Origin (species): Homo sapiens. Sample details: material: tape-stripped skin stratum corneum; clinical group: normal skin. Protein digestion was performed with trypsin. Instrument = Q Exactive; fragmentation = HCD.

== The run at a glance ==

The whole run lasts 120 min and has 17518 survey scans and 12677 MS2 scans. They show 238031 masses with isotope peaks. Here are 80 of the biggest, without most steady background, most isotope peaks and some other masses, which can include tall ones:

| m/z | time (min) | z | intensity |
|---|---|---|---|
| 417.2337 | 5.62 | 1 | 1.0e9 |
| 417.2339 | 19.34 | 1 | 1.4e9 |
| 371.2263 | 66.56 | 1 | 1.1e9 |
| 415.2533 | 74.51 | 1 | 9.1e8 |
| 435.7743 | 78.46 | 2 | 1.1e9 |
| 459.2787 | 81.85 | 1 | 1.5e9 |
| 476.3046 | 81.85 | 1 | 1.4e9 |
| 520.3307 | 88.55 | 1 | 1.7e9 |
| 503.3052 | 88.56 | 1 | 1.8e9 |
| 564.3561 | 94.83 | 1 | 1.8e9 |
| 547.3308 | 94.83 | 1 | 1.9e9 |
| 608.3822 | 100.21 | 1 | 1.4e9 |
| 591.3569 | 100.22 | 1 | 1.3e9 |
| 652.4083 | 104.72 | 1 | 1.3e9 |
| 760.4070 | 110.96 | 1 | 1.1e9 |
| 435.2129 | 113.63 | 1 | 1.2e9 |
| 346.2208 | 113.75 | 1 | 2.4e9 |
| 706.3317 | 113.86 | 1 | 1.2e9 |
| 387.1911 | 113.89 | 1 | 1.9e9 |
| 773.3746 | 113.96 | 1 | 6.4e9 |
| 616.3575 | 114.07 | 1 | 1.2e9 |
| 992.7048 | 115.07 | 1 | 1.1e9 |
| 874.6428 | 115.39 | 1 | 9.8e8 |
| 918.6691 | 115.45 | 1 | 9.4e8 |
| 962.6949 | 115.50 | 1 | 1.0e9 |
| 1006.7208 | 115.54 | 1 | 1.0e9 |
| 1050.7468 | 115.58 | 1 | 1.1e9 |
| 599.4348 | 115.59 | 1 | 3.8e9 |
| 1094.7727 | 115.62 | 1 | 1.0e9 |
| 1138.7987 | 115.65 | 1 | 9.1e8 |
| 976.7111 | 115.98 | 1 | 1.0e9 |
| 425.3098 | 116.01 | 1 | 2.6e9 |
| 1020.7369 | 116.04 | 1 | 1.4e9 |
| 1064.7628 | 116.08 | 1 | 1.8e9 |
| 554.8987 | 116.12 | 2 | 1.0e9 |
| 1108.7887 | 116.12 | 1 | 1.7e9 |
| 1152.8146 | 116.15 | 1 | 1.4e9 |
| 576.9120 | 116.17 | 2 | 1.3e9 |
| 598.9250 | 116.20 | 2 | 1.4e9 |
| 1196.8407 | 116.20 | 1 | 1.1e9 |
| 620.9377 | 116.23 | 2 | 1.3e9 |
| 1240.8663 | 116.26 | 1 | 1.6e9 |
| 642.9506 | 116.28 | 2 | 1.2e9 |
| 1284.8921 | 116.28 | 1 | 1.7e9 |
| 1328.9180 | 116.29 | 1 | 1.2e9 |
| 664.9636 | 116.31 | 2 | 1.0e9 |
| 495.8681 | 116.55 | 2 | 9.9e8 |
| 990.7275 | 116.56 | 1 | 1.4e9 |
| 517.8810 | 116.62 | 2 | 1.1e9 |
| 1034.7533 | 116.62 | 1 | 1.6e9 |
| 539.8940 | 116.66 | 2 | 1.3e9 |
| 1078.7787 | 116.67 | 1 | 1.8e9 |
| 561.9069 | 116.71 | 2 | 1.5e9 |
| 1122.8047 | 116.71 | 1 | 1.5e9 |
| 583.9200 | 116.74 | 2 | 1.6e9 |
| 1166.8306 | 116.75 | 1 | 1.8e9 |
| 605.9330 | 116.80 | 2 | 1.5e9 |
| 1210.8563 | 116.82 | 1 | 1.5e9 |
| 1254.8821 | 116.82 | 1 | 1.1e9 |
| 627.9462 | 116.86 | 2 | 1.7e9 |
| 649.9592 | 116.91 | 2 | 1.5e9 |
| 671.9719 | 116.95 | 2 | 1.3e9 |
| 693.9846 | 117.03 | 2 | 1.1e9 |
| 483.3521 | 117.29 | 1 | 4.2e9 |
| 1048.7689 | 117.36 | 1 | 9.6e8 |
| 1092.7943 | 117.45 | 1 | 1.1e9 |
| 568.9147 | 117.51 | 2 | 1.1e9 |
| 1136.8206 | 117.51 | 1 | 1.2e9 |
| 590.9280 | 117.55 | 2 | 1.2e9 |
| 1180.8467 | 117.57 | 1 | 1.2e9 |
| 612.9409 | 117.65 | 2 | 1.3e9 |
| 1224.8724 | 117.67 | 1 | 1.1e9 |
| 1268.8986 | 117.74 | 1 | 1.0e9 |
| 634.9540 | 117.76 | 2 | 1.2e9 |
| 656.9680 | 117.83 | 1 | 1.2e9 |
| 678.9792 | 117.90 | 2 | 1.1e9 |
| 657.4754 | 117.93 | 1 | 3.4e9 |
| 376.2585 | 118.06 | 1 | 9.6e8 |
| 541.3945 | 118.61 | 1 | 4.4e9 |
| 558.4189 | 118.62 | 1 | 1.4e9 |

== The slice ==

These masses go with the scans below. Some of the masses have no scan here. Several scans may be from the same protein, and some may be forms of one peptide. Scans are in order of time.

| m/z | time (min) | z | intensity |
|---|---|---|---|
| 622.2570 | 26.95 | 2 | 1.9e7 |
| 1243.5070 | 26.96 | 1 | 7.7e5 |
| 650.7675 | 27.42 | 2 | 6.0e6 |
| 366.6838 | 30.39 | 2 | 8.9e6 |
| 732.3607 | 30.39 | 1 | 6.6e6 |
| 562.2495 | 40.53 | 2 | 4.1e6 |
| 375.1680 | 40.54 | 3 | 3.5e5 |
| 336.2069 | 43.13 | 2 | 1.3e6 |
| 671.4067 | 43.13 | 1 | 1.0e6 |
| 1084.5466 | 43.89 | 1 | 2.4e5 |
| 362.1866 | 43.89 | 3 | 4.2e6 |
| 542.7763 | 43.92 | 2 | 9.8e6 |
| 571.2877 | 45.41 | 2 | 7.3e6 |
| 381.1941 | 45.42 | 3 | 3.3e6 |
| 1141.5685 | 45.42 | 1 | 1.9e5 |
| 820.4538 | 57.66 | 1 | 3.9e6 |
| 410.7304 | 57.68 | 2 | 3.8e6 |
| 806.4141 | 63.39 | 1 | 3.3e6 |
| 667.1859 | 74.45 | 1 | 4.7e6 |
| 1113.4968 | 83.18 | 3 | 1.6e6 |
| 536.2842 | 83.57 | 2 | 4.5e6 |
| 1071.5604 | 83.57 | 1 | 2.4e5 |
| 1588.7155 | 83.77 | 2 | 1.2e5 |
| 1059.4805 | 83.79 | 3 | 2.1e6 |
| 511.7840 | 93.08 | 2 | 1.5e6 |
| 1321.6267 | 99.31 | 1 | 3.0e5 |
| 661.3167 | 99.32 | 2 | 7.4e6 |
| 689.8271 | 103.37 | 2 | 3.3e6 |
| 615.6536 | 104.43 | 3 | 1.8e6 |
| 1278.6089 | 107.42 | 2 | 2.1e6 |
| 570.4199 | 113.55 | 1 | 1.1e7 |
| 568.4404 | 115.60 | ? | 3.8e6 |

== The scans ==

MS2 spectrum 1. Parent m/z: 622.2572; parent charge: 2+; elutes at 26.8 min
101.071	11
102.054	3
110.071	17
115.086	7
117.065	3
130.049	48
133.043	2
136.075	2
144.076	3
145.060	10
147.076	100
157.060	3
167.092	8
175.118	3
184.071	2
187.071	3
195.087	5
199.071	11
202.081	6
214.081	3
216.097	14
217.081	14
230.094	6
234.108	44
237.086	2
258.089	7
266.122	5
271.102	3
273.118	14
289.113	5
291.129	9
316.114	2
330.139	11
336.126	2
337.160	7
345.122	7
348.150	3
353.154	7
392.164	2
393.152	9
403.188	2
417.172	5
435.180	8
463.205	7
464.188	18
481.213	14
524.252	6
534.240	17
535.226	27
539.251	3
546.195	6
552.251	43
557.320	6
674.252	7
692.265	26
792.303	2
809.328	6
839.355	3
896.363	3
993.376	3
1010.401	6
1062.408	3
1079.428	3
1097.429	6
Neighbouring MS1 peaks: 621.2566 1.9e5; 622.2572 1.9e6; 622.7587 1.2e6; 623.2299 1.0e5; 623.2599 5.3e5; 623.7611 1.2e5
Interpretation: QSHGAAPC(+57.02)SGGSQ
Probability: 99%
Runners-up: nothing close
Labelled peaks: a1 at 101.07; Imm-H at 110.07; internal SG-CO at 117.07; y1-NH3 at 130.05; Imm-C(cam) at 133.04; internal SG at 145.06; y1 at 147.08; internal HG-CO at 167.09; internal SGG-H2O at 184.07; internal HG at 195.09; b2-NH3 at 199.07; internal SGG at 202.08; b2 at 216.10; y2-NH3 at 217.08; internal PC(+57.02)-CO at 230.09; y2 at 234.11; internal PC(+57.02) at 258.09; internal HGA at 266.12; y3-H2O at 273.12; internal SGGS at 289.11; y3 at 291.13; y4-H2O at 330.14; b3-NH3 at 336.13; internal HGAA at 337.16; internal PC(+57.02)S at 345.12; y4 at 348.15; b3 at 353.15; b4-H2O at 392.16; b4-NH3 at 393.15; y5-H2O at 417.17; y5 at 435.18; b5-H2O at 463.21; b5-NH3 at 464.19; b5 at 481.21; a6 at 524.25; b6-H2O at 534.24; b6-NH3 at 535.23; internal PC(+57.02)SGGS at 546.20; b6 at 552.25; y7-H2O at 674.25; y7 at 692.27; b8-NH3 at 792.30; b8 at 809.33; b9 at 896.36; b11-NH3 at 993.38; b11 at 1010.40; b12-H2O at 1079.43; b12 at 1097.43

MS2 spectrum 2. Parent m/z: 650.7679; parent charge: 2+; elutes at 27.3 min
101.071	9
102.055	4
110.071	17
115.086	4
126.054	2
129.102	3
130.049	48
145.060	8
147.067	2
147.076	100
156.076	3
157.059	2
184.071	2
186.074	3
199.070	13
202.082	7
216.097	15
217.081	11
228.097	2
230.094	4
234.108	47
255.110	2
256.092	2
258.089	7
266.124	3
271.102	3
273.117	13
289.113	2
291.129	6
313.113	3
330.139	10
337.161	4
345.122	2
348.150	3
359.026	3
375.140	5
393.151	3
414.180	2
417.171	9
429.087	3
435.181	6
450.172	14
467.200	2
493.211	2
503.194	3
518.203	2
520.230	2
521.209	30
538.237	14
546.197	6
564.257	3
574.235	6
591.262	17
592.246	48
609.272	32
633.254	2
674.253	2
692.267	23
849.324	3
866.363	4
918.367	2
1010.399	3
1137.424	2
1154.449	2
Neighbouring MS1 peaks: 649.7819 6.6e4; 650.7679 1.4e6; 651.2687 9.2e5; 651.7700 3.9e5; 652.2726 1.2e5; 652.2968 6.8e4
Interpretation: (+57.02)-QSHGAAPC(+57.02)SGGSQ
Probability: 35%
Runners-up: QSH(+57.02)GAAPC(+57.02)SGGSQ [20%]
Labelled peaks for the leading candidate: Imm-Q at 101.07; Imm-H at 110.07; y1-NH3 at 130.05; internal SG at 145.06; y1 at 147.08; internal SGG-H2O at 184.07; internal SGG at 202.08; y2-H2O at 216.10; y2-NH3 at 217.08; internal PC(+57.02)-CO at 230.09; y2 at 234.11; b2-H2O at 255.11; b2-NH3 at 256.09; internal PC(+57.02) at 258.09; internal HGA at 266.12; b2 at 273.12; internal SGGS at 289.11; y3 at 291.13; y4-H2O at 330.14; internal HGAA at 337.16; internal PC(+57.02)S at 345.12; y4 at 348.15; b3-NH3 at 393.15; y5-H2O at 417.17; y5 at 435.18; b4-NH3 at 450.17; b4 at 467.20; b5-H2O at 520.23; b5-NH3 at 521.21; b5 at 538.24; internal PC(+57.02)SGGS at 546.20; b6-H2O at 591.26; b6-NH3 at 592.25; b6 at 609.27; y7-H2O at 674.25; y7 at 692.27; b8-NH3 at 849.32; b8 at 866.36; b10 at 1010.40; b12-NH3 at 1137.42; b12 at 1154.45

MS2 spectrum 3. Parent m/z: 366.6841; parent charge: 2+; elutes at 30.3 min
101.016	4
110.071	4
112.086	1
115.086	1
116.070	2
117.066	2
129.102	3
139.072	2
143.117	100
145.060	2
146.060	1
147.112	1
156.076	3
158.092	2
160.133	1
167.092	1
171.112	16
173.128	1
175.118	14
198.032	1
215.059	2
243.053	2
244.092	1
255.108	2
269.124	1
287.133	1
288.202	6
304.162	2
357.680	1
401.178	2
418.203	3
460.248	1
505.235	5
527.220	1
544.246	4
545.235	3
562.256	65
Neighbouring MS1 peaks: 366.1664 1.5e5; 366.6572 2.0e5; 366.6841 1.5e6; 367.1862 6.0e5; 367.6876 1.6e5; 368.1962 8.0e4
Interpretation: GLGSNER
Probability: 99%
Runners-up: nothing close
Labelled peaks: Imm-R-NH3 at 112.09; internal GS-CO at 117.07; a2 at 143.12; internal GS at 145.06; y1-NH3 at 158.09; b2 at 171.11; y1 at 175.12; internal NE at 244.09; y2-NH3 at 287.13; y2 at 304.16; precursor-H2O++ at 357.68; y3-NH3 at 401.18; y3 at 418.20; y4 at 505.24; y5-H2O at 544.25; y5-NH3 at 545.24; y5 at 562.26

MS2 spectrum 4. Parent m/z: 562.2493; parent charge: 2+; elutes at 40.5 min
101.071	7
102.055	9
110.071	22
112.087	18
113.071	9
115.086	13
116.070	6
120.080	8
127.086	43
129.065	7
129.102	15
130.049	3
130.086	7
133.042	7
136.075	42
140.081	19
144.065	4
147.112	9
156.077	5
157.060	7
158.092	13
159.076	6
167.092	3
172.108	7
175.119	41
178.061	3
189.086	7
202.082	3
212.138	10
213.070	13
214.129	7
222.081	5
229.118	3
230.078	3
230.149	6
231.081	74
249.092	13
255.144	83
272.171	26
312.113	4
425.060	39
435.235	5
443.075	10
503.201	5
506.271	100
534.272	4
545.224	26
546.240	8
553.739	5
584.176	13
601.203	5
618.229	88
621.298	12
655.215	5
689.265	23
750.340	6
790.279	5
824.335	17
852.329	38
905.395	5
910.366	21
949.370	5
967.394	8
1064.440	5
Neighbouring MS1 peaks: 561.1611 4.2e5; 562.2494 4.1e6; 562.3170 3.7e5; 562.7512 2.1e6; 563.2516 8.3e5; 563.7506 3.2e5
Interpretation: (+57.02)-RC(+57.02)EDAYPR
Probability: 85%
Runners-up: nothing close
Labelled peaks: Imm-E at 102.06; Imm-R-NH3 at 112.09; Imm-C(cam) at 133.04; Imm-Y at 136.08; y1-NH3 at 158.09; y1 at 175.12; b1 at 214.13; y2-NH3 at 255.14; y2 at 272.17; y3 at 435.24; b3 at 503.20; y4 at 506.27; precursor-NH3++ at 553.74; b4-NH3 at 601.20; b4 at 618.23; y5 at 621.30; b5 at 689.27; y6 at 750.34; a6 at 824.34; b6 at 852.33; y7 at 910.37

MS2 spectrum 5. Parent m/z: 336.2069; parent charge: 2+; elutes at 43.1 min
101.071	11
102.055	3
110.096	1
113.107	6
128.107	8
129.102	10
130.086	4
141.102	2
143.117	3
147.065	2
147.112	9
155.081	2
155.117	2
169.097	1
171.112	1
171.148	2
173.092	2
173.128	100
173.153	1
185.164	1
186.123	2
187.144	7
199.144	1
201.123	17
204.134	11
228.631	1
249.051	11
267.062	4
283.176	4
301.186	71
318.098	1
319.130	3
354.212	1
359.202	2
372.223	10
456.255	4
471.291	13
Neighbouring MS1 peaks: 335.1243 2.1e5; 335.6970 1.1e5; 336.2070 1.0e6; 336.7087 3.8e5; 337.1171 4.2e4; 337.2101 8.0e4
Interpretation: TVVAPGK
Probability: 99%
Runners-up: nothing close
Labelled peaks: y1-H2O at 129.10; y1-NH3 at 130.09; internal AP-CO at 141.10; internal VA-CO at 143.12; y1 at 147.11; internal PG at 155.08; internal AP at 169.10; internal VA at 171.11; internal VV-CO at 171.15; a2 at 173.13; y2-H2O at 186.12; internal VV at 199.14; b2 at 201.12; y2 at 204.13; y3-H2O at 283.18; y3 at 301.19; y4-H2O at 354.21; y4 at 372.22; y5 at 471.29

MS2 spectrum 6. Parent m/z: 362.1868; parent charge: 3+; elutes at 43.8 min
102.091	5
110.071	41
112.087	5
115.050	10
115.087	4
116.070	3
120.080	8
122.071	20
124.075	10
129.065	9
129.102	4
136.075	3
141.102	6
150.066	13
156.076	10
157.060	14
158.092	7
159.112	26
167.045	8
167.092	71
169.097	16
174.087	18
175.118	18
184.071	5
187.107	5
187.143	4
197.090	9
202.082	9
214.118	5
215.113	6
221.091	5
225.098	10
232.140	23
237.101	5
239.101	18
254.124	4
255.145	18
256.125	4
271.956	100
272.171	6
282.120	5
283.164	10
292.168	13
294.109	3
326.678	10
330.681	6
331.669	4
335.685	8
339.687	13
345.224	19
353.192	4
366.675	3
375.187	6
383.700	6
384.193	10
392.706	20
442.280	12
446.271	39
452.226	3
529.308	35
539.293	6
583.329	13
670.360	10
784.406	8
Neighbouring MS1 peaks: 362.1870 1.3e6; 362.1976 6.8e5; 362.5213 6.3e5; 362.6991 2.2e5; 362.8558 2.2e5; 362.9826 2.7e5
Interpretation: NSVNSHTIGR
Probability: 99%
Runners-up: nothing close
Labelled peaks: Imm-H at 110.07; Imm-R-NH3 at 112.09; y1-NH3 at 158.09; a2 at 174.09; y1 at 175.12; b2-H2O at 184.07; b2 at 202.08; y2-NH3 at 215.11; y2 at 232.14; y5-H2O++ at 283.16; y5++ at 292.17; y6-H2O++ at 326.68; y6++ at 335.69; y3 at 345.22; y7-H2O++ at 383.70; y7-NH3++ at 384.19; y7++ at 392.71; y4 at 446.27; y5 at 583.33; y6 at 670.36; y7 at 784.41

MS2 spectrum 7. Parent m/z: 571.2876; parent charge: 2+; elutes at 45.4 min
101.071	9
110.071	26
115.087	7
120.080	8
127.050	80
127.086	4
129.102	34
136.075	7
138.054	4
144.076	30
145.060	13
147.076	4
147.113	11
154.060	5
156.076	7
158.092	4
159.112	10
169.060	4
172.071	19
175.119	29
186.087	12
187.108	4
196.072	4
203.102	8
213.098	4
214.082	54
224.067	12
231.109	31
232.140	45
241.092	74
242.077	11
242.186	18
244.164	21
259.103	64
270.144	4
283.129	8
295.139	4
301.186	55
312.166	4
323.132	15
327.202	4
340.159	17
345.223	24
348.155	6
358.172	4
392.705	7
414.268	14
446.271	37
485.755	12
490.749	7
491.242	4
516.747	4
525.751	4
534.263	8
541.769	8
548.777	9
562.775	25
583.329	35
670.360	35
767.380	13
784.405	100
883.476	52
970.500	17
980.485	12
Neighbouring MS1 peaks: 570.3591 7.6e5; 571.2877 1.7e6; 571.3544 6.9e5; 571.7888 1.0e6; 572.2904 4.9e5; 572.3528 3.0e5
Compared with scan 6, the neutral mass is about 57.02 Da heavier. Recurring here: scan 6's y1, y2, y3, y4, y5, y6, y7 and y7++. Shifted by that mass: that scan's b2 to 259.10.
Interpretation: (+57.02)-NSVNSHTIGR
Probability: 90%
Runners-up: nothing close
Labelled peaks: Imm-H at 110.07; a1 at 144.08; y1-NH3 at 158.09; internal SV-CO at 159.11; b1 at 172.07; y1 at 175.12; internal SV at 187.11; a2 at 231.11; y2 at 232.14; b2-H2O at 241.09; b2-NH3 at 242.08; b2 at 259.10; b3-H2O at 340.16; y3 at 345.22; b3 at 358.17; y7++ at 392.71; y4 at 446.27; y9++ at 485.76; precursor-NH3++ at 562.78; y5 at 583.33; y6 at 670.36; y7-NH3 at 767.38; y7 at 784.41; y8 at 883.48; y9 at 970.50

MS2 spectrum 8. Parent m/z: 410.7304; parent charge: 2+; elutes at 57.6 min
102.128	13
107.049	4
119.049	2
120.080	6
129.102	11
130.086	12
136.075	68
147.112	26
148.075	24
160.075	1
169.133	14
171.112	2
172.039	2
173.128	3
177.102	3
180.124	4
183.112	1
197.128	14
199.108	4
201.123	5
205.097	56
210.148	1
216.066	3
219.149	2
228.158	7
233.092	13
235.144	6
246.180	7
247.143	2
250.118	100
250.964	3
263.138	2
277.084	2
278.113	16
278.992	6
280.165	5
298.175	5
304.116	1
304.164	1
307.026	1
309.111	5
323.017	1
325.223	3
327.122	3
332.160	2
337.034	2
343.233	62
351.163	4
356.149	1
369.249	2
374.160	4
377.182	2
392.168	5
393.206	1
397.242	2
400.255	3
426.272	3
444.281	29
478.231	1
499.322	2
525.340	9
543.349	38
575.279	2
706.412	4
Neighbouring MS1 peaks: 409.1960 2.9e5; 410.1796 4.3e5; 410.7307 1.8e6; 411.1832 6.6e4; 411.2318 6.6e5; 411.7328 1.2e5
Interpretation: (+57.02)-GYVTPVK
Probability: 85%
Runners-up: nothing close
Labelled peaks: y1-H2O at 129.10; y1-NH3 at 130.09; Imm-Y at 136.08; y1 at 147.11; internal PV-CO at 169.13; internal TP-CO at 171.11; internal VT-CO at 173.13; internal VT-H2O at 183.11; internal PV at 197.13; internal TP at 199.11; internal VT at 201.12; internal YV-CO at 235.14; y2 at 246.18; a2 at 250.12; internal YV at 263.14; b2 at 278.11; internal VTP-H2O at 280.17; internal VTP at 298.18; y3-H2O at 325.22; y3 at 343.23; b3 at 377.18; internal VTPV at 397.24; y4-H2O at 426.27; y4 at 444.28; b4 at 478.23; y5-H2O at 525.34; y5 at 543.35; b5 at 575.28; y6 at 706.41

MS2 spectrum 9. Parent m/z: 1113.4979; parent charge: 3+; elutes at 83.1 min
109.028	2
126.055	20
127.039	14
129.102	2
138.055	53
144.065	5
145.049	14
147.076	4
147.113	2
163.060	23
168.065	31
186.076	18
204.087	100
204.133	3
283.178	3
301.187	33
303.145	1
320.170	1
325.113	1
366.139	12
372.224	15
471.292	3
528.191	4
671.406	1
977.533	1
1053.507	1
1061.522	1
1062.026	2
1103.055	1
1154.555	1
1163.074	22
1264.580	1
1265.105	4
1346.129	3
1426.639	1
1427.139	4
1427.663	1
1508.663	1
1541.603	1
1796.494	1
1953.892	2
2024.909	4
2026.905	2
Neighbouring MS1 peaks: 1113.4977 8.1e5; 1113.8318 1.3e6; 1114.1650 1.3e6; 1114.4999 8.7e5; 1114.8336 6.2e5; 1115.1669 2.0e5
Interpretation: YRPENSVAN(+1216.42)DTGFTVVAPGK
Probability: 90%
Runners-up: nothing close
Labelled peaks: y1-H2O at 129.10; ox HexNAc fragment at 138.06; ox HexNAc fragment at 144.07; y1 at 147.11; ox HexNAc-2H2O at 168.07; ox HexNAc-H2O at 186.08; ox HexNAc at 204.09; y2 at 204.13; y3-H2O at 283.18; y3 at 301.19; b2-NH3 at 303.15; b2 at 320.17; ox HexHexNAc at 366.14; y4 at 372.22; y5 at 471.29; ox Hex2HexNAc at 528.19; y7 at 671.41; Y0++ at 1061.52; Y0++ iso1 at 1062.03; Y1++ at 1163.07

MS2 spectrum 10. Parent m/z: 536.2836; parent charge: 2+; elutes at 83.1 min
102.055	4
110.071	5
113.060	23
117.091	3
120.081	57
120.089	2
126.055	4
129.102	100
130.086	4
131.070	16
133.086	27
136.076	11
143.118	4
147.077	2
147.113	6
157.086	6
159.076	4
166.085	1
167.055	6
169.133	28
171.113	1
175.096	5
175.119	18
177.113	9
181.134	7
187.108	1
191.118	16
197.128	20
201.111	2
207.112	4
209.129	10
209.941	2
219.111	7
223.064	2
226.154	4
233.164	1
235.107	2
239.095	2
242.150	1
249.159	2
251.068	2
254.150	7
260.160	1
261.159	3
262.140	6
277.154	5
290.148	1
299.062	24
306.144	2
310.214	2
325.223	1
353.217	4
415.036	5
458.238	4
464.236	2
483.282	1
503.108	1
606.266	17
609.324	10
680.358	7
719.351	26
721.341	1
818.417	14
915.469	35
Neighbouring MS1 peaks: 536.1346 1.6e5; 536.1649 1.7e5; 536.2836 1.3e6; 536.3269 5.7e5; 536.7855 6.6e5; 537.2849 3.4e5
Interpretation: (+57.02)-VPVLGC(+57.02)VDR
Probability: 85%
Runners-up: nothing close
Labelled peaks: a1 at 129.10; y1 at 175.12; a2 at 226.15; b2 at 254.15; y2 at 290.15; internal PVL at 310.21; a3 at 325.22; b3 at 353.22; y8++ at 458.24; y5 at 606.27; y6 at 719.35; y7 at 818.42; y8 at 915.47

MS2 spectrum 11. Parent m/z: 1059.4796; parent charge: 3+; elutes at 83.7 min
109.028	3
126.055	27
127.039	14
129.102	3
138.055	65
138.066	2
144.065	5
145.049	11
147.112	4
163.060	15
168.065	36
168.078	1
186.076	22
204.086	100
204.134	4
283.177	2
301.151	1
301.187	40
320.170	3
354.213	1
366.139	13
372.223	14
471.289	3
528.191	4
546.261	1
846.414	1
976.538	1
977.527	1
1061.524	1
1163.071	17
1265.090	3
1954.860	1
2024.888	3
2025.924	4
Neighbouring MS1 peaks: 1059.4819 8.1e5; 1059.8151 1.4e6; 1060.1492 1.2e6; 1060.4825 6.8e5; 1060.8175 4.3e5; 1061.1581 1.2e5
Interpretation: YRPENSVAN(+1054.37)DTGFTVVAPGK
Probability: 90%
Runners-up: nothing close
Labelled peaks: y1-H2O at 129.10; ox HexNAc fragment at 138.06; ox HexNAc fragment at 144.07; y1 at 147.11; ox HexNAc-2H2O at 168.07; ox HexNAc-H2O at 186.08; ox HexNAc at 204.09; y2 at 204.13; y3-H2O at 283.18; internal NSV at 301.15; y3 at 301.19; b2 at 320.17; y4-H2O at 354.21; ox HexHexNAc at 366.14; y4 at 372.22; y5 at 471.29; ox Hex2HexNAc at 528.19; b4 at 546.26; b7 at 846.41; y10 at 976.54; Y0++ at 1061.52; Y1++ at 1163.07

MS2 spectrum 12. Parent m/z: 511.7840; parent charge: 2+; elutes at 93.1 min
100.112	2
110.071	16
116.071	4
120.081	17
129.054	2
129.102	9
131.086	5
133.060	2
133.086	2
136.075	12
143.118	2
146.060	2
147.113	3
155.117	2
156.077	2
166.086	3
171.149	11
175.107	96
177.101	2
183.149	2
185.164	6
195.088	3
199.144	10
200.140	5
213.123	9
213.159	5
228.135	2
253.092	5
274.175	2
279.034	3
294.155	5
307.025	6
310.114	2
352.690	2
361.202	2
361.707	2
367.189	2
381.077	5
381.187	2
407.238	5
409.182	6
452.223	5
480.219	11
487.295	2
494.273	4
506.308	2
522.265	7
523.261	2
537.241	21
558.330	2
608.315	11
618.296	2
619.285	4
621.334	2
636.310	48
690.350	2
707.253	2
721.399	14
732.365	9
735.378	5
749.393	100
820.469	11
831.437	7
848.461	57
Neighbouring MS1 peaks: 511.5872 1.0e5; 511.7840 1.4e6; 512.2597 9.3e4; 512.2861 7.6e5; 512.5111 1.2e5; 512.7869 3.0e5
Interpretation: NLDHGVLVVG
Probability: 99%
Runners-up: nothing close
Labelled peaks: Imm-H at 110.07; internal VV-CO at 171.15; y2 at 175.11; internal VL-CO at 185.16; internal HG at 195.09; internal VV at 199.14; a2 at 200.14; internal VL at 213.16; b2 at 228.14; internal DH at 253.09; y3 at 274.18; internal HGV at 294.16; internal DHG at 310.11; internal HGVL at 407.24; internal DHGV at 409.18; a4 at 452.22; b4 at 480.22; b5 at 537.24; a6 at 608.32; b6-H2O at 618.30; b6-NH3 at 619.29; b6 at 636.31; a7 at 721.40; b7-NH3 at 732.37; b7 at 749.39; a8 at 820.47; b8-NH3 at 831.44; b8 at 848.46

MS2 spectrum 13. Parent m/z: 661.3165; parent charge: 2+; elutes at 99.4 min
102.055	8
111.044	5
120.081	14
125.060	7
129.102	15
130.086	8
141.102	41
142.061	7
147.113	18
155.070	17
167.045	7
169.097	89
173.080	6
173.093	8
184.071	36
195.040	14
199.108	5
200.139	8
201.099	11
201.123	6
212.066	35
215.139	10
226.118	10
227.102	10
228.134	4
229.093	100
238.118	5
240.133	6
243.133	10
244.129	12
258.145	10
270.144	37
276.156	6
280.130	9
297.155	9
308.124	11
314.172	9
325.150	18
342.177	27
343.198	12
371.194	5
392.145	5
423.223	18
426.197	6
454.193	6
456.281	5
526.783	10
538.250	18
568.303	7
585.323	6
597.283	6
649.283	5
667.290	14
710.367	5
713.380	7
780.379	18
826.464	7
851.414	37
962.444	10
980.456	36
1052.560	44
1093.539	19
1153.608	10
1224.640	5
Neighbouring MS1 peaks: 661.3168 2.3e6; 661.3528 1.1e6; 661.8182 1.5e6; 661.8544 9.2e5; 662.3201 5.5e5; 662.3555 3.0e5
Interpretation: NNLEALEDFEK
Probability: 99%
Runners-up: nothing close
Labelled peaks: Imm-E at 102.06; Imm-F at 120.08; y1-H2O at 129.10; y1-NH3 at 130.09; y1 at 147.11; internal NL-CO at 200.14; a2 at 201.10; b2-NH3 at 212.07; internal LE-CO at 215.14; internal NL at 228.13; b2 at 229.09; internal LE at 243.13; y2-H2O at 258.15; y2 at 276.16; internal LEA at 314.17; b3-NH3 at 325.15; b3 at 342.18; internal EDF at 392.15; y3 at 423.22; b4-NH3 at 454.19; y4 at 538.25; y5-H2O at 649.28; y5 at 667.29; y6 at 780.38; y7 at 851.41; y8-H2O at 962.44; y8 at 980.46; y9 at 1093.54

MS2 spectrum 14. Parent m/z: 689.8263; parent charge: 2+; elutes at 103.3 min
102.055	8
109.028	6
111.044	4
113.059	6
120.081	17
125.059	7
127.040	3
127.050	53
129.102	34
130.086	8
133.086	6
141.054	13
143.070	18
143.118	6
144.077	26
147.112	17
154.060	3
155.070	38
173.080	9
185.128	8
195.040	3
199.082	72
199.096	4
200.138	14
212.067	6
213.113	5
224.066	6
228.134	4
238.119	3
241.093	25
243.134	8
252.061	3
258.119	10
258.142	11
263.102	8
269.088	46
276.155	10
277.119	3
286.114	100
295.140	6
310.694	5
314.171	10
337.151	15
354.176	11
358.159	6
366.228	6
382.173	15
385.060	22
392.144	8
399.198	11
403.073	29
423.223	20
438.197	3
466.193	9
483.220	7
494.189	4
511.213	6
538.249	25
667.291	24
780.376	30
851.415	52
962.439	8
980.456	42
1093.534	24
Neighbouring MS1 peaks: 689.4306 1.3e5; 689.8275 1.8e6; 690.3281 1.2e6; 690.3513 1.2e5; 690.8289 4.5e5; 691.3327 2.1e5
Interpretation: (+57.02)-NNLEALEDFEK
Probability: 35%
Runners-up: nothing close
Labelled peaks: Imm-E at 102.06; Imm-F at 120.08; y1-H2O at 129.10; y1-NH3 at 130.09; a1 at 144.08; y1 at 147.11; internal AL at 185.13; internal NL-CO at 200.14; internal NL at 228.13; internal LE at 243.13; a2 at 258.12; y2-H2O at 258.14; internal DF at 263.10; b2-NH3 at 269.09; y2 at 276.16; internal FE at 277.12; b2 at 286.11; internal LEA at 314.17; internal LED at 358.16; b3-NH3 at 382.17; internal EDF at 392.14; b3 at 399.20; y3 at 423.22; b4-NH3 at 511.21; y4 at 538.25; y5 at 667.29; y6 at 780.38; y7 at 851.42; y8-H2O at 962.44; y8 at 980.46; y9 at 1093.53

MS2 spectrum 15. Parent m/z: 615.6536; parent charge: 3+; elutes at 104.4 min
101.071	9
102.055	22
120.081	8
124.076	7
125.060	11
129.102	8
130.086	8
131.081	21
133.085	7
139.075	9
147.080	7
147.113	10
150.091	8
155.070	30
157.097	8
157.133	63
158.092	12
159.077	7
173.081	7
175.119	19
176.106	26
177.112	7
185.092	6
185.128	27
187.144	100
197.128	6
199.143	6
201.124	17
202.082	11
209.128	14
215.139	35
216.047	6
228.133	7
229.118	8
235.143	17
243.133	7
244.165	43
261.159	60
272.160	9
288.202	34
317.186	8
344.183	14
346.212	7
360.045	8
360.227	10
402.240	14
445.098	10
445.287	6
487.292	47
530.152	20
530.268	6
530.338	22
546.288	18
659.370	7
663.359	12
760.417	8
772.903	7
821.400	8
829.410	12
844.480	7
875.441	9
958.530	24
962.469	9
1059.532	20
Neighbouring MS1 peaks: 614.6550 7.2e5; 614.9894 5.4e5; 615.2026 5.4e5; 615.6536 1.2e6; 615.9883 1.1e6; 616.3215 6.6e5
Interpretation: TITLEVEPSDTIE(+57.02)NVK
Probability: 75%
Runners-up: nothing close
Labelled peaks: Imm-E at 102.06; y1-H2O at 129.10; y1-NH3 at 130.09; y1 at 147.11; a2 at 187.14; b2-H2O at 197.13; b2 at 215.14; internal TLE at 344.18; y3 at 360.23; y9++ at 530.27; y4 at 546.29; y5 at 659.37; y6 at 760.42; y7 at 875.44; y8 at 962.47; y9 at 1059.53

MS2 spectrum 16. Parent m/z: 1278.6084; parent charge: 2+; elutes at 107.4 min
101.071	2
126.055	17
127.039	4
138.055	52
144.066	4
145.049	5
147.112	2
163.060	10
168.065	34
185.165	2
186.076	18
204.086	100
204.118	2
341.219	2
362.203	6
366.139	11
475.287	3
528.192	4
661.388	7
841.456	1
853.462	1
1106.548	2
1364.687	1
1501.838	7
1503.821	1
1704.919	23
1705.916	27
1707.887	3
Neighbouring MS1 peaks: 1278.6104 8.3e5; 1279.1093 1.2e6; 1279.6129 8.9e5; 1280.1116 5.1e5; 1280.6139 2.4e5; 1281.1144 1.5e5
Interpretation: VLQC(+57.02)LN(+1054.37)ISVLSQK
Probability: 90%
Runners-up: nothing close
Labelled peaks: Imm-Q at 101.07; ox HexNAc fragment at 138.06; ox HexNAc fragment at 144.07; y1 at 147.11; ox HexNAc-2H2O at 168.07; a2 at 185.17; ox HexNAc-H2O at 186.08; ox HexNAc at 204.09; b3 at 341.22; y3 at 362.20; ox HexHexNAc at 366.14; y4 at 475.29; ox Hex2HexNAc at 528.19; y6 at 661.39; b7 at 841.46; Y0 at 1501.84; Y1 at 1704.92; Y1 iso1 at 1705.92

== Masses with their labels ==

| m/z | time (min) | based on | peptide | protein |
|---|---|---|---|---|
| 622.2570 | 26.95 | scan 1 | QSHGAAPC(+57.02)SGGSQ | S100A7 (or a close relative) |
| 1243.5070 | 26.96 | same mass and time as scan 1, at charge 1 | QSHGAAPC(+57.02)SGGSQ | S100A7 (or a close relative) |
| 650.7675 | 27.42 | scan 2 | (+57.02)-QSHGAAPC(+57.02)SGGSQ (only a guess) | S100A7 (or a close relative), if the peptide is right |
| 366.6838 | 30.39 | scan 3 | GLGSNER | TGM3 |
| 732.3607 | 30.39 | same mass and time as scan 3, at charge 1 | GLGSNER | TGM3 |
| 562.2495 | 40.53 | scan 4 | (+57.02)-RC(+57.02)EDAYPR | KLK5 |
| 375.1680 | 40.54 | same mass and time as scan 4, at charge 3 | (+57.02)-RC(+57.02)EDAYPR | KLK5 |
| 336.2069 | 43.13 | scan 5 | TVVAPGK | CTSV |
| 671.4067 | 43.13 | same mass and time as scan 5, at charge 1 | TVVAPGK | CTSV |
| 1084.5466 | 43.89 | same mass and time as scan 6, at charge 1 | NSVNSHTIGR | TGM3 |
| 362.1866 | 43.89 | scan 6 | NSVNSHTIGR | TGM3 |
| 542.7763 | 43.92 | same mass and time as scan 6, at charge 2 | NSVNSHTIGR | TGM3 |
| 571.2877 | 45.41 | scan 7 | (+57.02)-NSVNSHTIGR | TGM3 |
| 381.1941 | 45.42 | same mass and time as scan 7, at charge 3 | (+57.02)-NSVNSHTIGR | TGM3 |
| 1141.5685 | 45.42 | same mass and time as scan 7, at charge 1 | (+57.02)-NSVNSHTIGR | TGM3 |
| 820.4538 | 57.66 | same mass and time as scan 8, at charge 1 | (+57.02)-GYVTPVK | CTSV (or a close relative) |
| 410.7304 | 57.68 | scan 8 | (+57.02)-GYVTPVK | CTSV (or a close relative) |
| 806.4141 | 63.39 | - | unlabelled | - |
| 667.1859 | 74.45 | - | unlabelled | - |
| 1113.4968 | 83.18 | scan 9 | YRPENSVAN(+1216.42)DTGFTVVAPGK | CTSV |
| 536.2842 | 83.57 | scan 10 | (+57.02)-VPVLGC(+57.02)VDR | LY6G6C |
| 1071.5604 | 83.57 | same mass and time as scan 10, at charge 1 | (+57.02)-VPVLGC(+57.02)VDR | LY6G6C |
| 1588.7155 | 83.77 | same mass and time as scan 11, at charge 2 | YRPENSVAN(+1054.37)DTGFTVVAPGK | CTSV |
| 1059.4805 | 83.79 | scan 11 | YRPENSVAN(+1054.37)DTGFTVVAPGK | CTSV |
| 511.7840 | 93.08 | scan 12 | NLDHGVLVVG | CTSV |
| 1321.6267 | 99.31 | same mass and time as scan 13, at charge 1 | NNLEALEDFEK | LCN1 (or a close relative) |
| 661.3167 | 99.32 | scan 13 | NNLEALEDFEK | LCN1 (or a close relative) |
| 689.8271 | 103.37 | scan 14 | (+57.02)-NNLEALEDFEK (only a guess) | LCN1 (or a close relative), if the peptide is right |
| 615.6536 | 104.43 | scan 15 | TITLEVEPSDTIE(+57.02)NVK (uncertain) | UBA52 (or a close relative), if the peptide is right |
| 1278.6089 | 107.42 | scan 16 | VLQC(+57.02)LN(+1054.37)ISVLSQK | KLK5 |
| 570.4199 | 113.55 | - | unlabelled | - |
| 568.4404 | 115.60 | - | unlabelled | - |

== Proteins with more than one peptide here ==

- Scans 3, 6 and 7: 2 peptides of Protein-glutamine gamma-glutamyltransferase E (TGM3, Q08188). These scans cover residues 47-53 and 412-421 of its 693 residues.
- Scans 4 and 16: 2 peptides of Kallikrein-5 (KLK5, Q9Y337). These scans cover residues 203-223 of its 293 residues.
- Scans 5, 8, 9, 11 and 12: 4 peptides of Cathepsin L2 (CTSV, O60911). These scans cover residues 124-130, 213-232 and 274-283 of its 334 residues. 1 of the peptides could also come from a close relative.